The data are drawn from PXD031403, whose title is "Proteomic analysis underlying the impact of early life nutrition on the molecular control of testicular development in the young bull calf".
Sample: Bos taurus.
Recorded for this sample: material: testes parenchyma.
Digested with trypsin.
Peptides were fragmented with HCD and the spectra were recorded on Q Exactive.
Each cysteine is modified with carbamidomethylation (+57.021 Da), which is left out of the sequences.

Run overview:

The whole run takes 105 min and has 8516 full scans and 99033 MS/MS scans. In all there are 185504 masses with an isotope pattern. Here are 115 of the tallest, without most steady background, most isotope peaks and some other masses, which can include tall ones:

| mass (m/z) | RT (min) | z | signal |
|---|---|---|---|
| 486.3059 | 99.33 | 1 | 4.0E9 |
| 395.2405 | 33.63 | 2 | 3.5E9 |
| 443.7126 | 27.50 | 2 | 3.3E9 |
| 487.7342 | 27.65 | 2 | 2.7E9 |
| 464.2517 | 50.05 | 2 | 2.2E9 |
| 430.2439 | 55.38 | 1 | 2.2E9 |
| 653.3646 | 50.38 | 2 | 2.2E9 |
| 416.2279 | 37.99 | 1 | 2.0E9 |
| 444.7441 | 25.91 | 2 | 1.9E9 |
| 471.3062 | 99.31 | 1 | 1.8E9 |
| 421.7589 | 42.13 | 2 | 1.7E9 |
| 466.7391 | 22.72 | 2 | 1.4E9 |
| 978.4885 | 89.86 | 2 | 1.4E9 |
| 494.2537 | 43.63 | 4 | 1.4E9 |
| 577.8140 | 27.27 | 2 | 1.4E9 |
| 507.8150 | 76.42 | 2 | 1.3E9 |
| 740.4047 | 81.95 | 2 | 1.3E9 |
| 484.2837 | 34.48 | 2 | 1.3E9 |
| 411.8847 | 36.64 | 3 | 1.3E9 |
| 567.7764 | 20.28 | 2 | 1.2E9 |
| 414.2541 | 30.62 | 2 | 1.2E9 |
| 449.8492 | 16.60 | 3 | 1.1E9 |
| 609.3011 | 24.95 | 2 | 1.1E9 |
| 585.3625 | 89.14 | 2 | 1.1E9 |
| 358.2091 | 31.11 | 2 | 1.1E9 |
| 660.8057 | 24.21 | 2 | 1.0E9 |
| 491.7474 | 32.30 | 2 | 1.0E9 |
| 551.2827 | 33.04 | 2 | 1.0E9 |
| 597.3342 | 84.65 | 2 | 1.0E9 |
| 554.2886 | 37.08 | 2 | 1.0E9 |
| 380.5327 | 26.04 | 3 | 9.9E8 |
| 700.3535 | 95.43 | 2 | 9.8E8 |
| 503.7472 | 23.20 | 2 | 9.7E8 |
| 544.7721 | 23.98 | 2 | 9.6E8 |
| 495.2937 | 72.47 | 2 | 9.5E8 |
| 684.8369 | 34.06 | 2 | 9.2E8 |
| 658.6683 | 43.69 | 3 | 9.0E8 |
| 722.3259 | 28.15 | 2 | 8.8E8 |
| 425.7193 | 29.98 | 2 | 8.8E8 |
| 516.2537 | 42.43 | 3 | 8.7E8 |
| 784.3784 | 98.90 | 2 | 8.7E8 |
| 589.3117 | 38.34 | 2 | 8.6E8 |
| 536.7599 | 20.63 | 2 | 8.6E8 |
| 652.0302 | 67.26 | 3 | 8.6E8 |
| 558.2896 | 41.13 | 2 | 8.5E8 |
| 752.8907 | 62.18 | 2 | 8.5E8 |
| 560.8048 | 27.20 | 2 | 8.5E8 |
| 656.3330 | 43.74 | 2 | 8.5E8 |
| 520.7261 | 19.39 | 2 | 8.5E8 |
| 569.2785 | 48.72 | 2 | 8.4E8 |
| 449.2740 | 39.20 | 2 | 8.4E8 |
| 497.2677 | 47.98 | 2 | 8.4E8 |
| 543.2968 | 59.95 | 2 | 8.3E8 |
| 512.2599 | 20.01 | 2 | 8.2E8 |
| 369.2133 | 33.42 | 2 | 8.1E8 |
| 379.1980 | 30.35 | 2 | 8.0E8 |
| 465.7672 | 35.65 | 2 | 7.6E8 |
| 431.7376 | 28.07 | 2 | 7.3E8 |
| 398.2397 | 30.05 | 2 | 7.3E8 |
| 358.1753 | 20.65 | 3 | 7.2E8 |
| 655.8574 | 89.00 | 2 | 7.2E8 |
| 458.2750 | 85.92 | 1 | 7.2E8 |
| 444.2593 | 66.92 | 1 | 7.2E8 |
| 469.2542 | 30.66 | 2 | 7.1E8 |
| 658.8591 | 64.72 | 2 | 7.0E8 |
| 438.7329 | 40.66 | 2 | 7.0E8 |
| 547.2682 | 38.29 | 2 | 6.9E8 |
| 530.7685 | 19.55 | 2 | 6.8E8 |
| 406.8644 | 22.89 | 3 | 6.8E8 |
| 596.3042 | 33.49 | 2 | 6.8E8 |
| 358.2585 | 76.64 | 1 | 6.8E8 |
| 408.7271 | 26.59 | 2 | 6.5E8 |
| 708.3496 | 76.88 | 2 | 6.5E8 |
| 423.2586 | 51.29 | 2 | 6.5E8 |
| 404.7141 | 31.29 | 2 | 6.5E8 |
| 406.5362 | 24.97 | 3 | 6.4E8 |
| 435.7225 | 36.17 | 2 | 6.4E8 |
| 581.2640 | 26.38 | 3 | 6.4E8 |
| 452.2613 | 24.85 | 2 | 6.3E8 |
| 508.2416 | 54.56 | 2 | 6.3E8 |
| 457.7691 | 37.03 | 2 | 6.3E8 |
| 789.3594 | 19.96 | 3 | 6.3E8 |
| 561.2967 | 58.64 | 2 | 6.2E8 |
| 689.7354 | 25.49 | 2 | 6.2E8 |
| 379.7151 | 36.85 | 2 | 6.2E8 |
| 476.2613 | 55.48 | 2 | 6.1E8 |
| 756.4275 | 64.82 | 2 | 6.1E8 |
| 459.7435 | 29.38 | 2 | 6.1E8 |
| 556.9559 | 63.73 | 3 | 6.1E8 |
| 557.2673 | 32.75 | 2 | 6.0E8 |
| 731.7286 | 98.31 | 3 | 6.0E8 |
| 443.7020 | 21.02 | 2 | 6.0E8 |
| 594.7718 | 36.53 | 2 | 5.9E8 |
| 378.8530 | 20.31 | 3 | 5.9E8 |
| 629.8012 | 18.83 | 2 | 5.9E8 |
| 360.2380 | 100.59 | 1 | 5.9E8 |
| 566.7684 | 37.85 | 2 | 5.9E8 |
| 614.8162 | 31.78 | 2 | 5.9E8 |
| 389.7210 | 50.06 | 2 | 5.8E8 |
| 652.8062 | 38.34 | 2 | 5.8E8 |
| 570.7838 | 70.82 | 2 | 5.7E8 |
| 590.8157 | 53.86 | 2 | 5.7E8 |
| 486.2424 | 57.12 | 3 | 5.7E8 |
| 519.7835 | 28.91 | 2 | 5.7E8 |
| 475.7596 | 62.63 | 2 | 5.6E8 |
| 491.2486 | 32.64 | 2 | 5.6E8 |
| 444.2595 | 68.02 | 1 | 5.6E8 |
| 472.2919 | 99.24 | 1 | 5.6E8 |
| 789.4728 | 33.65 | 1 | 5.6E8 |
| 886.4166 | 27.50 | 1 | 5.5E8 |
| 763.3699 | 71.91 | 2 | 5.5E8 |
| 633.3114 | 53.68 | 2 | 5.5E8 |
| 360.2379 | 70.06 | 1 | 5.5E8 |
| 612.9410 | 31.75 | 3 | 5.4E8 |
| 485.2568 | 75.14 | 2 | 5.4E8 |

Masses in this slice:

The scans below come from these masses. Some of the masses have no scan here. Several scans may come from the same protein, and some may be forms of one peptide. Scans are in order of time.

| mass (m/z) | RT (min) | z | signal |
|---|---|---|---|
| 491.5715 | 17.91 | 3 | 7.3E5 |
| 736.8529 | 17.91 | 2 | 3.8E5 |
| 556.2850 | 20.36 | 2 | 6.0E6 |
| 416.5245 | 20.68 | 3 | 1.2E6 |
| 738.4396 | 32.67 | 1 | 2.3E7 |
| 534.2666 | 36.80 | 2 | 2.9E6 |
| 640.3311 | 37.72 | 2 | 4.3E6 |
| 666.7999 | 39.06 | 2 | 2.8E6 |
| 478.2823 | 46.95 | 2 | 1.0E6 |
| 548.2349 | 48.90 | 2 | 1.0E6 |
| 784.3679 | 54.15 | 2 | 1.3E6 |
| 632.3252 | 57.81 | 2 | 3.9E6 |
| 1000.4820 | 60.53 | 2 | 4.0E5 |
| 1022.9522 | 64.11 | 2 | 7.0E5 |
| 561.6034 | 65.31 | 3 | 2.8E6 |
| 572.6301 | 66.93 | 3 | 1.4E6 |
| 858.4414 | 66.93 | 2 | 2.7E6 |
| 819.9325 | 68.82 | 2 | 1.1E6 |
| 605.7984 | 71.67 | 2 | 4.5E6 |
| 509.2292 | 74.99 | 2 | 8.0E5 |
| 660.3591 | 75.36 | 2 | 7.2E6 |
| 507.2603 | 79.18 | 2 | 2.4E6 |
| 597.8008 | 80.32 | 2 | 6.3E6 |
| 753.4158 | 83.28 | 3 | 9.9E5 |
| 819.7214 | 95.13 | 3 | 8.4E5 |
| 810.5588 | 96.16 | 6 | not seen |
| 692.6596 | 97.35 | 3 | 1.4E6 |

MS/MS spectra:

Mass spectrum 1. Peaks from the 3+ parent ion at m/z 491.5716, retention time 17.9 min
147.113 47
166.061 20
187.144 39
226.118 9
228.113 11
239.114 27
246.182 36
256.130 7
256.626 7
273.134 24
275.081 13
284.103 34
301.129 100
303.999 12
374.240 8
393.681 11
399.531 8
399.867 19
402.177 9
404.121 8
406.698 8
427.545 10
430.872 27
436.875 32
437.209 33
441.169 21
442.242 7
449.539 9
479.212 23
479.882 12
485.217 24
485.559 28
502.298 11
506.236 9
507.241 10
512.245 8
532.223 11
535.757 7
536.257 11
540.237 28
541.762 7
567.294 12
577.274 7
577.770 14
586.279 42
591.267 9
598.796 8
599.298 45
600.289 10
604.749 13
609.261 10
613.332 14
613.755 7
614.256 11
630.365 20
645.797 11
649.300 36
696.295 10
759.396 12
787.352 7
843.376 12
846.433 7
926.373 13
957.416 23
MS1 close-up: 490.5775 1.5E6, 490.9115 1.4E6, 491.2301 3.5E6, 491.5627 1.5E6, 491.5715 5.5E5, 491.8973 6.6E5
Sequence: THSDVSSEQQNLK (prob. 0.99)
Source protein: Glucocorticoid receptor (NR3C1, A0A3Q1M7I4)
Identified fragments: y1 147.113; b2 239.114; y3 374.240; b4 441.169; y4 502.298; a5 512.245; b5 540.237; b6-H2O 609.261; y5-NH3 613.332; y5 630.365; b7-H2O 696.295; y6 759.396; y7 846.433
Further peaks fit a co-eluting peptide: YHTINGHNCEVK, 3+, precursor 491.23. Ions: y2 246.182; b2 301.129; b3 402.177; y5 649.300; y7 843.376; y8 957.416

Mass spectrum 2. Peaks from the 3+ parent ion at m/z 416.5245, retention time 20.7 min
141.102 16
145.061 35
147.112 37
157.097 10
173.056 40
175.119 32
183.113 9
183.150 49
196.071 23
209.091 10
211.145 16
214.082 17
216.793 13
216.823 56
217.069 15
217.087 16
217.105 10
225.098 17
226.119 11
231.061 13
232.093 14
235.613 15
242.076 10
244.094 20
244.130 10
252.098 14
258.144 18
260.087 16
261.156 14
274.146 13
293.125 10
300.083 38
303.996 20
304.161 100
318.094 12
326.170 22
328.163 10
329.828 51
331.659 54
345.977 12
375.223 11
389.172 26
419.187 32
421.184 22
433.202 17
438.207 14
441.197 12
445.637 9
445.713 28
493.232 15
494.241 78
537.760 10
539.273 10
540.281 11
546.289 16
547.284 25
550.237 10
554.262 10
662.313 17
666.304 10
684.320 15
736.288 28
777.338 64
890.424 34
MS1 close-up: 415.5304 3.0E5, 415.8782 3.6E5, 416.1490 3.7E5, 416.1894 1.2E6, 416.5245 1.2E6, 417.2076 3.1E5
Sequence: DGSPLDDKDER isolated at M+1 (prob. 0.90) or GDQGIESQEER (prob. 0.05)
Source protein: Roundabout guidance receptor 1 (ROBO1, A0AAA9SYD9)
Identified fragments (top candidate): a2 145.061; b2 173.056; y1 175.119; internal PL-CO 183.150; internal PL 211.145; internal DD 231.061; a3 232.093; b3-H2O 242.076; internal DK 244.130; b3 260.087; y4^2 274.146; y2 304.161; internal PLD 326.170; y8^3 329.828; y5^2 331.659; y6^2 389.172; y3 419.187; internal PLDD 441.197; y7^2 445.713; y8^2 494.241; y9^2 537.760; y4 547.284; y5 662.313; internal PLDDKD 684.320; y6 777.338; y7 890.424

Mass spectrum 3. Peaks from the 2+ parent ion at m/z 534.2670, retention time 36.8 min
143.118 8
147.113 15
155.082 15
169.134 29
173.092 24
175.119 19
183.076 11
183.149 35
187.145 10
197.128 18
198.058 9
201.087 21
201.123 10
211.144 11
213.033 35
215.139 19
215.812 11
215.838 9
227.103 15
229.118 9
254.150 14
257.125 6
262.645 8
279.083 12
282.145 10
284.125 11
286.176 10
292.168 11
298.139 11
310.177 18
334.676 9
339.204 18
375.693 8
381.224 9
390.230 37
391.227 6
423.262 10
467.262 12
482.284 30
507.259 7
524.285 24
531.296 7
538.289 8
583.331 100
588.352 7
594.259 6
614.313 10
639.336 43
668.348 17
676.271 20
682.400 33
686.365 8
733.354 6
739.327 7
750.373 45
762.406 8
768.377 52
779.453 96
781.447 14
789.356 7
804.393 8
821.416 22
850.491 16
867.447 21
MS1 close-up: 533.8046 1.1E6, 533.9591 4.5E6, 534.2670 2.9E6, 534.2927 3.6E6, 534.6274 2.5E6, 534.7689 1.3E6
Sequence: EAVETDLYK (prob. 0.99)
Source protein: DNA repair protein XRCC4 (XRCC4, A0AAA9T4X6)
Identified fragments: y1 147.113; a2 173.092; b2-H2O 183.076; b2 201.087; b3-H2O 282.145; y2-H2O 292.168; y2 310.177; y3 423.262; y4 538.289; y5 639.336; y6-H2O 750.373; y6 768.377; y7 867.447

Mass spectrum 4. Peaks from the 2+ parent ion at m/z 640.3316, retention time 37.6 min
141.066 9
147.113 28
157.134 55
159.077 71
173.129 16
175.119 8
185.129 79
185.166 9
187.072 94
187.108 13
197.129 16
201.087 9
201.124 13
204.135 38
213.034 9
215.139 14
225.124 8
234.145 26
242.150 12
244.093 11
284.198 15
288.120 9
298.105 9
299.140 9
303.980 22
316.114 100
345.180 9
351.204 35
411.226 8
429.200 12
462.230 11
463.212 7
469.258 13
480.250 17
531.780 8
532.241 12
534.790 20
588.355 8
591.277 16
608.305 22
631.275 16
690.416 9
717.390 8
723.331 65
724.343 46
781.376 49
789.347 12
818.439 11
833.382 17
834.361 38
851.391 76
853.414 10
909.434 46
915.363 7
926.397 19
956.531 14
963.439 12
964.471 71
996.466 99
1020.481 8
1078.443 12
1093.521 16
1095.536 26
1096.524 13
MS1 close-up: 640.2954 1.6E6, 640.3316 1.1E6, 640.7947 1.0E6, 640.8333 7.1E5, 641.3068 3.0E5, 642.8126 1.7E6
Sequence: ALVSGAGPTDTYK (prob. 0.99)
Source protein: DNA repair protein XRCC4 (XRCC4, A0AAA9T4X6)
Identified fragments: y1 147.113; a2 157.134; b2 185.129; b3 284.198; y3 411.226; y7 781.376; y9 909.434; y10 996.466; y11 1095.536
Further peaks fit a co-eluting peptide: DAELQDQEFGK, 2+, precursor 640.30. Ions: b2 187.072; y2 204.135; b3 316.114; y3 351.204; b4 429.200; y4 480.250; y5 608.305; y6 723.331; y7 851.391; y8 964.471; y9 1093.521

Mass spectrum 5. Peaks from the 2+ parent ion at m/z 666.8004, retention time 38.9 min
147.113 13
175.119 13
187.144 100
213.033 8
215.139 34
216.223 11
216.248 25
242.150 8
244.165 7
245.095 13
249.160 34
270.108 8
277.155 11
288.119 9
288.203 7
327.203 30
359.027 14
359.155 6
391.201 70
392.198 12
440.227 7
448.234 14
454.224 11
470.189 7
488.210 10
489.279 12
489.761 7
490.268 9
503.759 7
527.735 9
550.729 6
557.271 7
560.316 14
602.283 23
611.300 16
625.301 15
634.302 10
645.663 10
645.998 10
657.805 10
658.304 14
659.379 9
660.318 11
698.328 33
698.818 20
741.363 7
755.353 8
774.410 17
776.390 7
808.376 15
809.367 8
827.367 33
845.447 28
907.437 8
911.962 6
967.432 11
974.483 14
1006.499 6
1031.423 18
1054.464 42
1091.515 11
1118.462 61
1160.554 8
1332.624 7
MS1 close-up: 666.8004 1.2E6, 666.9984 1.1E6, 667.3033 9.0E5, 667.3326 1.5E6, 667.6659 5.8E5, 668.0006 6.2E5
Sequence: TLSGM(+15.99)ESYCIR (prob. 0.99)
Source protein: T-complex protein 1 subunit delta (CCT4, Q2T9X2)
Identified fragments: y1 175.119; a2 187.144; b2 215.139; y2 288.203; y3 448.234; y9-H2O^2 550.729; y4 611.300; b7-CH4SO 658.304; y5 698.328; y6-H2O 809.367; y6 827.367; y8-CH4SO 967.432; y8 1031.423; y9-CH4SO 1054.464; y9 1118.462
Further peaks fit a co-eluting peptide: LYEQHHVVQDM(+15.99)LVPM(+15.99)K, 3+, precursor 666.99. Ions: y1 147.113; b2 277.155; y3 391.201; y4 490.268; b6 808.376; b7 907.437

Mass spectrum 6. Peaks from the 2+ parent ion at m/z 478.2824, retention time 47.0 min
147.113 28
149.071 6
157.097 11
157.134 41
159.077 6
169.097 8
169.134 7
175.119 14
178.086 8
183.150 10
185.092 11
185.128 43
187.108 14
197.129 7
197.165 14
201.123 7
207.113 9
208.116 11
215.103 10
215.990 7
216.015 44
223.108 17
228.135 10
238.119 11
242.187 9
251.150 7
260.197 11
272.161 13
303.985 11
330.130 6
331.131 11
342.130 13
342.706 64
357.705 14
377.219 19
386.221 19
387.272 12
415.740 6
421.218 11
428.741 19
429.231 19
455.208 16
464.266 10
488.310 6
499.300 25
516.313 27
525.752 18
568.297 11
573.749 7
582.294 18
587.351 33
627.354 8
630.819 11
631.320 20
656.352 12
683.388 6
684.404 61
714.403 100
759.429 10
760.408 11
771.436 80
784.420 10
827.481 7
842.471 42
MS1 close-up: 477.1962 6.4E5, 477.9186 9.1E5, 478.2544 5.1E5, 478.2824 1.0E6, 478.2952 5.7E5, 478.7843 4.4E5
Sequence: IASPAEVIR (prob. 0.99)
Source protein: DNA repair protein XRCC4 (XRCC4, A0AAA9T4X6)
Identified fragments: internal SP-CO 157.097; a2 157.134; internal AS 159.077; internal PA 169.097; y1 175.119; internal SP 185.092; b2 185.128; b3 272.161; y6^2 342.706; y7-H2O^2 377.219; y7^2 386.221; y3 387.272; y4 516.313; y5 587.351; y6 684.404; y7 771.436; y8 842.471

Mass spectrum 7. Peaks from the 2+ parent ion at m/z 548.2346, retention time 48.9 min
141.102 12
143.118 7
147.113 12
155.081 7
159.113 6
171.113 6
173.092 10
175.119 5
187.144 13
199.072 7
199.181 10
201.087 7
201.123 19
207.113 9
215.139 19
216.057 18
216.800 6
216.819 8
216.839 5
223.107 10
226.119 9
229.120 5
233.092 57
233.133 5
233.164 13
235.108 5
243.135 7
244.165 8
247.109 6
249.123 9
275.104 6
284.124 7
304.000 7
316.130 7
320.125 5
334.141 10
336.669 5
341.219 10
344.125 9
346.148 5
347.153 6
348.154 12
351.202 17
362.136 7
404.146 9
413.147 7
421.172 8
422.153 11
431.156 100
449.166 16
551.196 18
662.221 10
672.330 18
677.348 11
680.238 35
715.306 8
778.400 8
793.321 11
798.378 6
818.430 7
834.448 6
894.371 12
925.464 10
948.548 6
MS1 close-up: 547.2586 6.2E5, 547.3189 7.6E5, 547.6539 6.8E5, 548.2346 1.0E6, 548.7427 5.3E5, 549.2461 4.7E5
Sequence: unidentified

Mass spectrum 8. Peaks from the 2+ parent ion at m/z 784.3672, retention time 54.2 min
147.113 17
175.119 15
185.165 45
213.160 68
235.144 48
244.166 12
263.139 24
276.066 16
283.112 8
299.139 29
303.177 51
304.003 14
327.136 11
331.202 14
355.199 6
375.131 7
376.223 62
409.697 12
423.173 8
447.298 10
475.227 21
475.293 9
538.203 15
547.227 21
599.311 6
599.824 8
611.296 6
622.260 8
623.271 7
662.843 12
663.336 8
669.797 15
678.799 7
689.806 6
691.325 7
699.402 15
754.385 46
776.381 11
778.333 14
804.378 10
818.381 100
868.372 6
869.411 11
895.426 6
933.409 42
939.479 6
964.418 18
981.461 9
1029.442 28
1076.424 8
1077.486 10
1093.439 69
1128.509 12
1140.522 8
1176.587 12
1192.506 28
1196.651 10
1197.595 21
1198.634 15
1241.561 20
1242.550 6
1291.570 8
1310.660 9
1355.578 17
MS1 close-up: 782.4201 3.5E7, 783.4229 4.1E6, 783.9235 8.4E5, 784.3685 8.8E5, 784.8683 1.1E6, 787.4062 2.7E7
Sequence: LVYVCDPVM(+15.99)GDQR (prob. 0.99)
Source protein: Pyridoxal kinase (PDXK, Q0II59)
Identified fragments: y1 175.119; a2 185.165; b2 213.160; internal VY-CO 235.144; internal VY 263.139; internal CD 276.066; y2 303.177; internal VCD 375.131; b3 376.223; y7^2 409.697; a4 447.298; y4 475.227; b4 475.293; y9^2 547.227; y5 622.260; y7-CH4SO 754.385; y7 818.381; y8-CH4SO 869.411; y8 933.409; y9-CH4SO 1029.442; y9-NH3 1076.424; y9 1093.439; y10-CH4SO 1128.509; y10 1192.506; y11-CH4SO 1291.570; y11 1355.578

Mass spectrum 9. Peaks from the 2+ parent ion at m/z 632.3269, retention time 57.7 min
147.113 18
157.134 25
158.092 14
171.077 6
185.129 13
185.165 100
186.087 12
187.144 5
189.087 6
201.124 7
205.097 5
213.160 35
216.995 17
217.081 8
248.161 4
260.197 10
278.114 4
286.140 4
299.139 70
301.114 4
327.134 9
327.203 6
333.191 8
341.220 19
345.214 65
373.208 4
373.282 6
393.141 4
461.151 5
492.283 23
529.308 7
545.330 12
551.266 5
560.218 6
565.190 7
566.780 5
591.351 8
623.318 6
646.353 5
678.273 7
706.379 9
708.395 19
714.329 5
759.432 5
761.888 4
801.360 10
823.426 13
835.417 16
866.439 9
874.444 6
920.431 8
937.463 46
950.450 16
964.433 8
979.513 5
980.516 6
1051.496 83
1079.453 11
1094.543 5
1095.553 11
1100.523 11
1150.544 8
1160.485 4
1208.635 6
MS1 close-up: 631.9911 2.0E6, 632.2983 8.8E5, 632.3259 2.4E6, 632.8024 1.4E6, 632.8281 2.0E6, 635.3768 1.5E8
Sequence: LVTDEDVFPTK (prob. 0.99)
Source protein: MOB kinase activator 2 (MOB2, F1N180)
Identified fragments: y1 147.113; a2 185.165; internal TD-CO 189.087; internal VT 201.124; b2 213.160; internal TD 217.081; y2 248.161; y3-H2O 327.203; y3 345.214; internal TDED 461.151; y4 492.283; y10-H2O^2 566.780; y5 591.351; precursor-H2O^2 623.318; y6 706.379; y7 835.417; y8 950.450; y9 1051.496
Further peaks fit a co-eluting peptide: YYNDYGDIIK, 2+, precursor 632.30. Ions: y2 260.197; b2 327.134; y3 373.282; y5 545.330; y6 708.395; y8 937.463; y9 1100.523

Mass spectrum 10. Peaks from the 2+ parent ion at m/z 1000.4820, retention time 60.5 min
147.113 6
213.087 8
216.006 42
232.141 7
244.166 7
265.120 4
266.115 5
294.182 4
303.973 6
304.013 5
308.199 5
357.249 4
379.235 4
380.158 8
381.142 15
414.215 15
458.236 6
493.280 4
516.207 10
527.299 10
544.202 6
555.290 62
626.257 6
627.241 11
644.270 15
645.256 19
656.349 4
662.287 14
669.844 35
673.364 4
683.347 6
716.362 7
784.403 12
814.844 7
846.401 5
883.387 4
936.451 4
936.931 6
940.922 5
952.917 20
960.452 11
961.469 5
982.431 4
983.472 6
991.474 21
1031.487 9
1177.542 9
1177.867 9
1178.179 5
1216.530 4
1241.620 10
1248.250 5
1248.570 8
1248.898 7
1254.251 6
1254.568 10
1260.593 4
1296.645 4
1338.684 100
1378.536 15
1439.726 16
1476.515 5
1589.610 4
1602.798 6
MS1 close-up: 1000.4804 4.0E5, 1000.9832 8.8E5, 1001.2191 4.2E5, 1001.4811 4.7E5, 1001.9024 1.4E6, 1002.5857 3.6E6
Sequence: QGPDYTPPIANYQPPEGR (prob. 0.99)
Source protein: Large ribosomal subunit protein mL40 (MRPL40, A0AAA9SEM5)
Identified fragments: internal PD 213.087; y2 232.141; internal YT 265.120; b3-NH3 266.115; internal PPI 308.199; internal PPIA 379.235; b4-H2O 380.158; b4-NH3 381.142; y4 458.236; internal PPIAN 493.280; b5-NH3 544.202; y5 555.290; b6-H2O 644.270; b6-NH3 645.256; b6 662.287; y12^2 669.844; y6 683.347; y7 846.401; y17^2 936.451; y8 960.452; precursor-H2O^2 991.474; y9 1031.487; y11 1241.620; y12 1338.684; y13 1439.726; y14 1602.798

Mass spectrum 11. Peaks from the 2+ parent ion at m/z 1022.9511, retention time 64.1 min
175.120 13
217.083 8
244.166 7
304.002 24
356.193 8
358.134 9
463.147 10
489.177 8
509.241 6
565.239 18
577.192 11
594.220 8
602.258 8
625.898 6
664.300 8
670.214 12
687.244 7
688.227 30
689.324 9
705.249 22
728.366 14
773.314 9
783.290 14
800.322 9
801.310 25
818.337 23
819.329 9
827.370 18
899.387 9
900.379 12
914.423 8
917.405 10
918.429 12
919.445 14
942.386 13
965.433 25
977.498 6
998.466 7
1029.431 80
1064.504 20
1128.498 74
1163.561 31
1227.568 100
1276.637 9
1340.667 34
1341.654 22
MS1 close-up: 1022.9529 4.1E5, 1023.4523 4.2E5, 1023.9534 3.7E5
Sequence: TDMDNQIVVSDYVQM(+15.99)DR (prob. 0.99)
Source protein: T-complex protein 1 subunit delta (CCT4, Q2T9X2)
Identified fragments: y1 175.120; b2 217.083; internal NQI 356.193; internal DNQ 358.134; b4 463.147; internal MDNQ 489.177; y4 565.239; b5 577.192; y5 664.300; b6-H2O 687.244; b6-NH3 688.227; b6 705.249; b7-H2O 800.322; b7-NH3 801.310; b7 818.337; y6 827.370; b8-H2O 899.387; b8-NH3 900.379; b8 917.405; y7 942.386; y8-CH4SO 965.433; b9-H2O 998.466; y8 1029.431; y9-CH4SO 1064.504; y9 1128.498; y10-CH4SO 1163.561; y10 1227.568; y11 1340.667

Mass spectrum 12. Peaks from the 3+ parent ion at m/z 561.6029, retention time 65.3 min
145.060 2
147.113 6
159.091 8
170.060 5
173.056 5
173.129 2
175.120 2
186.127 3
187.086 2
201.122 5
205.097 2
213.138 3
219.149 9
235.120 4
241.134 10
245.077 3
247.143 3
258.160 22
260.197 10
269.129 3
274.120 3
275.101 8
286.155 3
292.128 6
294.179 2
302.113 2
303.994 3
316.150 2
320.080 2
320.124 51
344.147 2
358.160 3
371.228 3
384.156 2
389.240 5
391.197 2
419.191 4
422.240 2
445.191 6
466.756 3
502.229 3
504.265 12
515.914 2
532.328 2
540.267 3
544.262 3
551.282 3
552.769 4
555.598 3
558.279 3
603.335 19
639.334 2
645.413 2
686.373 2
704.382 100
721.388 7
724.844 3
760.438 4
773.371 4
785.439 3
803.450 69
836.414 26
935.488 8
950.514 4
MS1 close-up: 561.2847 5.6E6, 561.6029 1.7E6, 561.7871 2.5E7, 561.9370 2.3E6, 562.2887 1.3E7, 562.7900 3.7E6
Sequence: HPGEDYSHDLMLLR (prob. 0.90)
Source protein: tissue kallikrein (KLK1, Q6H320)
Identified fragments: y1 175.120; b2 235.120; y13^3 515.914; y4 532.328; precursor-H2O^3 555.598; y5 645.413; y12^2 724.844; y6 760.438; y13^2 773.371

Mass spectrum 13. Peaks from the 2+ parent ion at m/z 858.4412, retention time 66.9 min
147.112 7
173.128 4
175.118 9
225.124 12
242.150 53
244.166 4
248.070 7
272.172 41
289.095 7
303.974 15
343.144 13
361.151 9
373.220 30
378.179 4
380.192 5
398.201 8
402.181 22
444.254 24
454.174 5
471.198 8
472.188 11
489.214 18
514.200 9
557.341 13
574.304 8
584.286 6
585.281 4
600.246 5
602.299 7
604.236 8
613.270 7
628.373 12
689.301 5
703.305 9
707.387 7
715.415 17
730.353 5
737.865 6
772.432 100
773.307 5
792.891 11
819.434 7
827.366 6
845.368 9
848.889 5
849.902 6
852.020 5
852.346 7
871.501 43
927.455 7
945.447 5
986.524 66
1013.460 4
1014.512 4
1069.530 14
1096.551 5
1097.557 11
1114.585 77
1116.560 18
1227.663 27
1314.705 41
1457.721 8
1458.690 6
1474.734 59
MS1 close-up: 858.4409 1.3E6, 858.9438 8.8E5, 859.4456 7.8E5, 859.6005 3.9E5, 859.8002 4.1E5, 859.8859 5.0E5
Sequence: IQCSLQDVGSALATPR (prob. 0.99)
Source protein: Corrinoid adenosyltransferase MMAB (MMAB, Q58D49)
Identified fragments: y1 175.118; b2-NH3 225.124; b2 242.150; internal CS 248.070; y2 272.172; internal QC 289.095; internal CSL-H2O 343.144; internal CSL 361.151; y3 373.220; b3 402.181; y4 444.254; b4-H2O 471.198; b4-NH3 472.188; b4 489.214; y5 557.341; a5 574.304; b5-H2O 584.286; b5 602.299; y6 628.373; y7 715.415; b6 730.353; y14^2 737.865; y8 772.432; y15-H2O^2 792.891; b7-H2O 827.366; y9 871.501; y10 986.524; y11-NH3 1097.557; y11 1114.585; y12 1227.663; y13 1314.705; y14-NH3 1457.721; y14 1474.734

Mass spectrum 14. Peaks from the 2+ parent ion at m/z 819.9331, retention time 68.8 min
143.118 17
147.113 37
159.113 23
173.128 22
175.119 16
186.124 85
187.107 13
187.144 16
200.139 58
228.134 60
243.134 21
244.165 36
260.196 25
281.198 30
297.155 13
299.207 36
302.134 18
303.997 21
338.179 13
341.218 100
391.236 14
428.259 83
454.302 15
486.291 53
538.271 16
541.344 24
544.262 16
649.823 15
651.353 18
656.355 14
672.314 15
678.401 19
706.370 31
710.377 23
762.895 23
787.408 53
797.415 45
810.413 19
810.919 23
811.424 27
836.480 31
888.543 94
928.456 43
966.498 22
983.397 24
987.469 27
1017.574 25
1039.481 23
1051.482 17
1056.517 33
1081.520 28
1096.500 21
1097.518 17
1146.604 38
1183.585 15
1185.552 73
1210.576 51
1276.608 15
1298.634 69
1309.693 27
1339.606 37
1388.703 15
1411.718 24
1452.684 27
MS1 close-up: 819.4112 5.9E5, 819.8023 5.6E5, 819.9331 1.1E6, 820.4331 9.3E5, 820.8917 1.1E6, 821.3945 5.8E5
Sequence: NLLLEQMSSHPEIK (prob. 0.99)
Source protein: NADH dehydrogenase [ubiquinone] 1 alpha subcomplex assembly factor 4 (NDUFAF4, A4FUH5)
Identified fragments: y1 147.113; a2 200.139; b2 228.134; y2 260.196; b3 341.218; b4 454.302; y4 486.291; y11^2 649.823; y12^2 706.370; y6 710.377; y13^2 762.895; y7 797.415; precursor-H2O^2 810.919; precursor-NH3^2 811.424; y8 928.456; y9-NH3 1039.481; y9 1056.517; y10 1185.552; y11 1298.634; y12 1411.718

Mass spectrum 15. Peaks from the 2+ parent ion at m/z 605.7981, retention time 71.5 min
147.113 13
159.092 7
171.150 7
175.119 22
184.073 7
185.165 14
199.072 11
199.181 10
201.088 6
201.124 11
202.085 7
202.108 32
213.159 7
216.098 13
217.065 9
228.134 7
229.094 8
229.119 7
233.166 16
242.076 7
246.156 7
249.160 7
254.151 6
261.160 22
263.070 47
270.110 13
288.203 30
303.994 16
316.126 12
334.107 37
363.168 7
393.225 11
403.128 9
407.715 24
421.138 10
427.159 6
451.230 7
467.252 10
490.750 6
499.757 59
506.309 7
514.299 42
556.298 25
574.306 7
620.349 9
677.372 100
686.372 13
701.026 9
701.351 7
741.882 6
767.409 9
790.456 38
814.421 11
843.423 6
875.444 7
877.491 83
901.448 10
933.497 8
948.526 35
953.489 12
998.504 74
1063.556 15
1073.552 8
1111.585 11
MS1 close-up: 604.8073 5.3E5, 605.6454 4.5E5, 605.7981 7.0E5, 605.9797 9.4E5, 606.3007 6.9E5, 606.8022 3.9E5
Sequence: M(+15.99)DASLGNLFAR (prob. 0.99)
Source protein: Protein FAM3C (FAM3C, A5PKI3)
Identified fragments: y1 175.119; b2-CH4SO 199.072; y2 246.156; b2 263.070; b3-CH4SO 270.110; b3 334.107; y3 393.225; b4-H2O 403.128; b4 421.138; y4 506.309; y5 620.349; y6 677.372; y7 790.456; y8 877.491; y9 948.526; y10 1063.556
Further peaks fit a co-eluting peptide: GGNSQFLLPSHYPEIR, 3+, precursor 605.65. Ions: b3 229.094; y2 288.203; b4 316.126; y4 514.299; y6 814.421; y7 901.448; y8 998.504; y9 1111.585

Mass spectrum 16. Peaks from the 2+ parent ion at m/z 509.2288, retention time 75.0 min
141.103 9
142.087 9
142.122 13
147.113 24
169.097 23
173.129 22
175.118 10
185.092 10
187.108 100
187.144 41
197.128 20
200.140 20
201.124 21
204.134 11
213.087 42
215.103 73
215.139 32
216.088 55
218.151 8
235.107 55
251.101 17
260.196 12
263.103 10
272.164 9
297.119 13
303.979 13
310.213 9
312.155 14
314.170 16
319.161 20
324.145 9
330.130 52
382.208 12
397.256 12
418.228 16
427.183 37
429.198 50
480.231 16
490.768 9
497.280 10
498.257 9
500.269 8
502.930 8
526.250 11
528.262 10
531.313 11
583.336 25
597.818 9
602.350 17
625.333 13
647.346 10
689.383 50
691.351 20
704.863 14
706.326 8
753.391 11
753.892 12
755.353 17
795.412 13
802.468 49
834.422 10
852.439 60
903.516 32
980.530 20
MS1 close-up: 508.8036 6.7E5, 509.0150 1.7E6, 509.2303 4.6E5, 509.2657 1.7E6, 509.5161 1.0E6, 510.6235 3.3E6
Sequence: DFFQWM(+15.99)K (prob. 0.90)
Source protein: Glyoxylate reductase/hydroxypyruvate reductase (GRHPR, F1MB84)
Identified fragments: y1 147.113; a2 235.107; b2 263.103; y3 480.231; y5 755.353
Further peaks fit a co-eluting peptide: LTLSALVDGK, 2+, precursor 508.80. Ions: y2 204.134; b2 215.139; y3 319.161; y4 418.228; y5 531.313; y6 602.350; y7 689.383; y8 802.468; y9 903.516

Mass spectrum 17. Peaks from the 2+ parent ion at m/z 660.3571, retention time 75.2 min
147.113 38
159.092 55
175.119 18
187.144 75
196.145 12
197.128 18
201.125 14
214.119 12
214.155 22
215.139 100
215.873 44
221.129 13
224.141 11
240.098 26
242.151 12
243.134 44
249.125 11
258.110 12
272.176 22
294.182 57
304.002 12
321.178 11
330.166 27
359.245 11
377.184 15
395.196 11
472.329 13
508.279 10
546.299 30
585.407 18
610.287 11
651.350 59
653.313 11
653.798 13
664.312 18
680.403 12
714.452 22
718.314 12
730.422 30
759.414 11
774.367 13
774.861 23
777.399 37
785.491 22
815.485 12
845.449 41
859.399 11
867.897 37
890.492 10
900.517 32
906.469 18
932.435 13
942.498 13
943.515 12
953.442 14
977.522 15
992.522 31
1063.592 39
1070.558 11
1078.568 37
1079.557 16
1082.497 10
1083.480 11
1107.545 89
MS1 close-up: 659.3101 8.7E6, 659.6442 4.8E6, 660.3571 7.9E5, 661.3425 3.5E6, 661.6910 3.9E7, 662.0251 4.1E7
Sequence: QLTSLLEDVSSK (prob. 0.99)
Source protein: Afamin (AFM, G3MYZ3)
Identified fragments: y1 147.113; a2 214.155; b2-H2O 224.141; b2 242.151; y3 321.178; precursor-H2O^2 651.350; y6 664.312; y7 777.399; y8 890.492; y9 977.522; y10 1078.568

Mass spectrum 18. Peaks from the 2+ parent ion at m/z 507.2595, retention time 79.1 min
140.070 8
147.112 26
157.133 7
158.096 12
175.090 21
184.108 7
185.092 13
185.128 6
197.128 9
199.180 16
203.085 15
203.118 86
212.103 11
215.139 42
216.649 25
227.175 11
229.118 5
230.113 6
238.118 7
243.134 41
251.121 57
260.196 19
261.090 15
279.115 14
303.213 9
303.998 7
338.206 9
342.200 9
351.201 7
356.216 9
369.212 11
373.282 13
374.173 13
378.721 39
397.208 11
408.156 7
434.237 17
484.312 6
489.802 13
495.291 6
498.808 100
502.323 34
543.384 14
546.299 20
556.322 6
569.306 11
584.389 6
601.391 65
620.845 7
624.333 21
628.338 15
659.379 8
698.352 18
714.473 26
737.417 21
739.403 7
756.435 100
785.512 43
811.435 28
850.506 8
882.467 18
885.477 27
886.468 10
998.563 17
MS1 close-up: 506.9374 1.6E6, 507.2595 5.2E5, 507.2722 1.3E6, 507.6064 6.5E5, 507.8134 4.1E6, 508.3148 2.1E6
Sequence: MAIEFAGFK (prob. 0.90)
Source protein: Calpain-1 catalytic subunit (CAPN1, Q27970)
Identified fragments: y1 147.112; a2 175.090; b2 203.085; y3 351.201; y7-H2O^2 397.208; y5 569.306; y6 698.352; y7 811.435; y8 882.467
Further peaks fit a co-eluting peptide: FMELLEPLNERK, 3+, precursor 506.94. Ions: b2 279.115; y2 303.213; b3 408.156; y4 546.299; y5 659.379; y6 756.435; y7 885.477; y8 998.563

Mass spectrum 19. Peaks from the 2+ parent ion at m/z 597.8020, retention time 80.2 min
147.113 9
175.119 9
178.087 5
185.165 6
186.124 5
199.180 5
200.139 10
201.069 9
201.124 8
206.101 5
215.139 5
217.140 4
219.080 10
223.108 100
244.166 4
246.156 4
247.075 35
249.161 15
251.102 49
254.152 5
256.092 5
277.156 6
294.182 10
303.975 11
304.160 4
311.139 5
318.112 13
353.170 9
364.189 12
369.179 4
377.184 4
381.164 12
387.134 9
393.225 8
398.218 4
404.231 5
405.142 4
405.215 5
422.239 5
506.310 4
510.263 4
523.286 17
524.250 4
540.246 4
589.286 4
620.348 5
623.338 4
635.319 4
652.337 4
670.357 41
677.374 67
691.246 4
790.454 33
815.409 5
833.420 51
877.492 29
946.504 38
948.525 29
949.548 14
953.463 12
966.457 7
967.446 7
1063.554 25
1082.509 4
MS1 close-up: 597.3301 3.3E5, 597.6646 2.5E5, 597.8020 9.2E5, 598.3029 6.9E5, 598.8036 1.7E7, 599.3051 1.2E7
Relative to scan 15, the neutral mass is about 15.99 Da lighter. The peaks in common include that scan's y3, y4, y5, y6, y7, y8, y9 and y10. Moved by the same mass: scan 15's b2 to 247.075, b3 to 318.112, b4 to 405.142.
Sequence: MDASLGNLFAR (prob. 0.99)
Source protein: Protein FAM3C (FAM3C, A5PKI3)
Identified fragments: y1 175.119; a2 219.080; y2 246.156; b2 247.075; b3 318.112; b4-H2O 387.134; y3 393.225; b4 405.142; y4 506.310; precursor-NH3^2 589.286; y5 620.348; y6 677.374; y7 790.454; y8 877.492; y9 948.525; y10 1063.554

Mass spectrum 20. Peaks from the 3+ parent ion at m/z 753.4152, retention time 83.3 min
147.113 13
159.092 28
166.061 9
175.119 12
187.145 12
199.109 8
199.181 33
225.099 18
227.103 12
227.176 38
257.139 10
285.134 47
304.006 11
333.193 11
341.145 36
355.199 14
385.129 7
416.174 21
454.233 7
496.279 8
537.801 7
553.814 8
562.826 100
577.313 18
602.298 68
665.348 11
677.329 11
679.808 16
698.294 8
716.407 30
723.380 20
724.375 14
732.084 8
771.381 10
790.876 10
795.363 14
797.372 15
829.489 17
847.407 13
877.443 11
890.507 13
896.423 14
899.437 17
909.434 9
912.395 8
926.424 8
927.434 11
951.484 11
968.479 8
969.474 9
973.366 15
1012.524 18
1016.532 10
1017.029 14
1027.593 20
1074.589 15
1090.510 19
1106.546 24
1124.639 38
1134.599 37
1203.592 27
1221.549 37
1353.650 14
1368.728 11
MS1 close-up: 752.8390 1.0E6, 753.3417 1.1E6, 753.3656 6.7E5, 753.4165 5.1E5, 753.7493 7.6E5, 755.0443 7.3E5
Sequence: LLIQVGHEPM(+15.99)PPTIGTNVLGR (prob. 0.90)
Source protein: Mitochondrial carrier homolog 1 (MTCH1, A7YY65)
Identified fragments: y1 175.119; a2 199.181; b2 227.176; y11-H2O^2 553.814; y11^2 562.826; y7 716.407; precursor-CH4SO^3 732.084; y8 829.489; b8 890.507; y18-NH3^2 951.484; y19^2 1016.532; y19^2 iso1 1017.029; y10 1027.593; y11 1124.639; b10 1134.599; y13 1368.728

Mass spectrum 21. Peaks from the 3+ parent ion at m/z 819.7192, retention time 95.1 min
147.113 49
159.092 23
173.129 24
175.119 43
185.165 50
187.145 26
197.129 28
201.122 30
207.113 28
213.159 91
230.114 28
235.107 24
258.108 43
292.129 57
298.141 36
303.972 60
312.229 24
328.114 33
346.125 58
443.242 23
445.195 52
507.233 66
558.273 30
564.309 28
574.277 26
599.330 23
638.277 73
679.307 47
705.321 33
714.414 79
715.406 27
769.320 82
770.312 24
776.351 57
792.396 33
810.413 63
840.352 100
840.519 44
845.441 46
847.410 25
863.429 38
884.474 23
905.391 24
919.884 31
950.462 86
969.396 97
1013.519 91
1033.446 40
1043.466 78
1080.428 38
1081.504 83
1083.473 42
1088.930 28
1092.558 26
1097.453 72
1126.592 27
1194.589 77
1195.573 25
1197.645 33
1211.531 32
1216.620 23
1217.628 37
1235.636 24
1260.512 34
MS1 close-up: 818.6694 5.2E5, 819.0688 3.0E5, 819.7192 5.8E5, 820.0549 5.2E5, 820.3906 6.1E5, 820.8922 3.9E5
Sequence: LVVTQEDVELAYQEAMMNM(+15.99)AR (prob. 0.95)
Source protein: Selenide, water dikinase 1 (SEPHS1, Q0VC82)
Identified fragments: y1 175.119; a2 185.165; b2 213.159; b3 312.229; y4 507.233; y5-CH4SO 574.277; y5 638.277; y6-CH4SO 705.321; y6 769.320; y7 840.352; b8 884.474; y8 969.396; b9 1013.519; y9-NH3 1080.428; y9 1097.453; b10 1126.592; b11 1197.645; y10 1260.512
Further peaks fit a co-eluting peptide: DTEVLMSALSAMQDK, 2+, precursor 819.89. Ions: y1 147.113; b3 346.125; b4 445.195; y6 679.307; b7 776.351; y7 792.396; y8 863.429; y9 950.462; y10 1081.504; y11 1194.589

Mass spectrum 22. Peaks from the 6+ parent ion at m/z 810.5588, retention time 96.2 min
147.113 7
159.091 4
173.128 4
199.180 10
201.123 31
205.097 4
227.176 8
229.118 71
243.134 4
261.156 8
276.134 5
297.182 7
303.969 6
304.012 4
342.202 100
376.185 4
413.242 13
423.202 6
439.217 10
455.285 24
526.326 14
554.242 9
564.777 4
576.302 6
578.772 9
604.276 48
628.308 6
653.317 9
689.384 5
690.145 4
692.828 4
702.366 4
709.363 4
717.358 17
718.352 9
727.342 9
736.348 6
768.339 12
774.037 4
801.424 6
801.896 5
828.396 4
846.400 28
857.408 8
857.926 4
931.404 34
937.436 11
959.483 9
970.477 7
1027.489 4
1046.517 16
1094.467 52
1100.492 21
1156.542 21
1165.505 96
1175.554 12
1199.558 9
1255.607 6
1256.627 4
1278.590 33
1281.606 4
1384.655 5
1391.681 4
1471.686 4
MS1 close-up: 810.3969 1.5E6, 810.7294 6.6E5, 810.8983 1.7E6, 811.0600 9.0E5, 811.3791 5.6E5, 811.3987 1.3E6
Sequence: unassigned
Some peaks fit a peptide that may have been co-isolated: DLLIAYYDVDYEK, 2+, precursor 810.40. Ions: y1 147.113; b2 229.118; b3 342.202; y3 439.217; b4 455.285; b5 526.326; y4 554.242; y5 653.317; b6 689.384; y6 768.339; y7 931.404; y8 1094.467; y9 1165.505; y10 1278.590; y11 1391.681

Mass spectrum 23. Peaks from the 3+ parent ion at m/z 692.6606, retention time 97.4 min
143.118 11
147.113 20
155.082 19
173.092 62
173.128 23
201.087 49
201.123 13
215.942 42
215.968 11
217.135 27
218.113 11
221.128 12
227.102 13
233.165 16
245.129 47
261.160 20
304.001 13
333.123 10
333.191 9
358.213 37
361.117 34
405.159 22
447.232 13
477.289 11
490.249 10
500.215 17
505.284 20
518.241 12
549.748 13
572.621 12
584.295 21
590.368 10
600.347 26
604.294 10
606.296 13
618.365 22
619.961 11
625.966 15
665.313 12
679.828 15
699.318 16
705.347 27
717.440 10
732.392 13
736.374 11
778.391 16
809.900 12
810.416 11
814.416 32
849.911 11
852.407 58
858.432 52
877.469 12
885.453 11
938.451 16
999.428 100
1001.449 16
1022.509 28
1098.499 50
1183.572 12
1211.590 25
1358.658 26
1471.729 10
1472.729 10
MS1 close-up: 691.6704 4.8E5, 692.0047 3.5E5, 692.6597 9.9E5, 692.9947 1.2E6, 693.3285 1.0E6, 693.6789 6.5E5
Sequence: AECPFLFLVGQDDHNWK (prob. 0.99)
Source protein: ACOT2 protein (ACOT2, A6QQA9)
Identified fragments: y1 147.113; a2 173.092; b2 201.087; internal PF-CO 217.135; internal FL-CO 233.165; internal PF 245.129; internal FL 261.160; a3 333.123; y2 333.191; internal PFL 358.213; b3 361.117; internal CPF 405.159; y3 447.232; y8^2 500.215; internal PFLF 505.284; internal CPFL 518.241; y9^2 549.748; y14^3 572.621; y4 584.295; y10^2 606.296; internal PFLFL 618.365; y15^3 625.966; y11^2 679.828; y5 699.318; y12^2 736.374; y13^2 809.900; y14-NH3^2 849.911; y14^2 858.432; y15^2 938.451; y8 999.428; y9 1098.499; y10 1211.590; y11 1358.658; y12 1471.729; y12 iso1 1472.729

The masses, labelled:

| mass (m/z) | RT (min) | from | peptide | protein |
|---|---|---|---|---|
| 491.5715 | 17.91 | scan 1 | THSDVSSEQQNLK | NR3C1 |
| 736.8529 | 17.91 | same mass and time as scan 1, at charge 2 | THSDVSSEQQNLK | NR3C1 |
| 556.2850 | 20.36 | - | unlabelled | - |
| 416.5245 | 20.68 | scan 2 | DGSPLDDKDER isolated at M+1 | ROBO1 |
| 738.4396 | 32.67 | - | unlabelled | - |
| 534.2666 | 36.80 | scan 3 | EAVETDLYK | XRCC4 |
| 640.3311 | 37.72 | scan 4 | ALVSGAGPTDTYK | XRCC4 |
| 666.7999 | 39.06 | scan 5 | TLSGM(+15.99)ESYCIR | CCT4 |
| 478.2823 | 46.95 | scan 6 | IASPAEVIR | XRCC4 |
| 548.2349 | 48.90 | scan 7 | unlabelled | - |
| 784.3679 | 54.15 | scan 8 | LVYVCDPVM(+15.99)GDQR | PDXK |
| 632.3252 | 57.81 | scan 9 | LVTDEDVFPTK | MOB2 |
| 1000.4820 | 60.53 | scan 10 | QGPDYTPPIANYQPPEGR | MRPL40 |
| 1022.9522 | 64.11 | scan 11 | TDMDNQIVVSDYVQM(+15.99)DR | CCT4 |
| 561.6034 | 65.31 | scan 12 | HPGEDYSHDLMLLR | KLK1 |
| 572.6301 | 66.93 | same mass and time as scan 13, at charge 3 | IQCSLQDVGSALATPR | MMAB |
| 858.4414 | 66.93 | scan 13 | IQCSLQDVGSALATPR | MMAB |
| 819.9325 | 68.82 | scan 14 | NLLLEQMSSHPEIK | NDUFAF4 |
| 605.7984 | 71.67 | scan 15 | M(+15.99)DASLGNLFAR | FAM3C |
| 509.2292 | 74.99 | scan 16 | DFFQWM(+15.99)K | GRHPR |
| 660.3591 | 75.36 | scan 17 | QLTSLLEDVSSK | AFM |
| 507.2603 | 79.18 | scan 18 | MAIEFAGFK | CAPN1 |
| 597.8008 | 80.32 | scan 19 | MDASLGNLFAR | FAM3C |
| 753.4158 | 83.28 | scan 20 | LLIQVGHEPM(+15.99)PPTIGTNVLGR | MTCH1 |
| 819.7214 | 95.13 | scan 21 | LVVTQEDVELAYQEAMMNM(+15.99)AR | SEPHS1 |
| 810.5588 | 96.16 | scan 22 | unlabelled | - |
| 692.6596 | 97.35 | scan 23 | AECPFLFLVGQDDHNWK | ACOT2 |

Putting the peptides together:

- Scans 3, 4 and 6: 3 peptides of DNA repair protein XRCC4 (XRCC4, A0AAA9T4X6). These scans cover residues 73-85, 116-124 and 170-178 of its 404 residues.
- Scans 5 and 11: 2 peptides of T-complex protein 1 subunit delta (CCT4, Q2T9X2). These scans cover residues 261-277 and 445-455 of its 542 residues.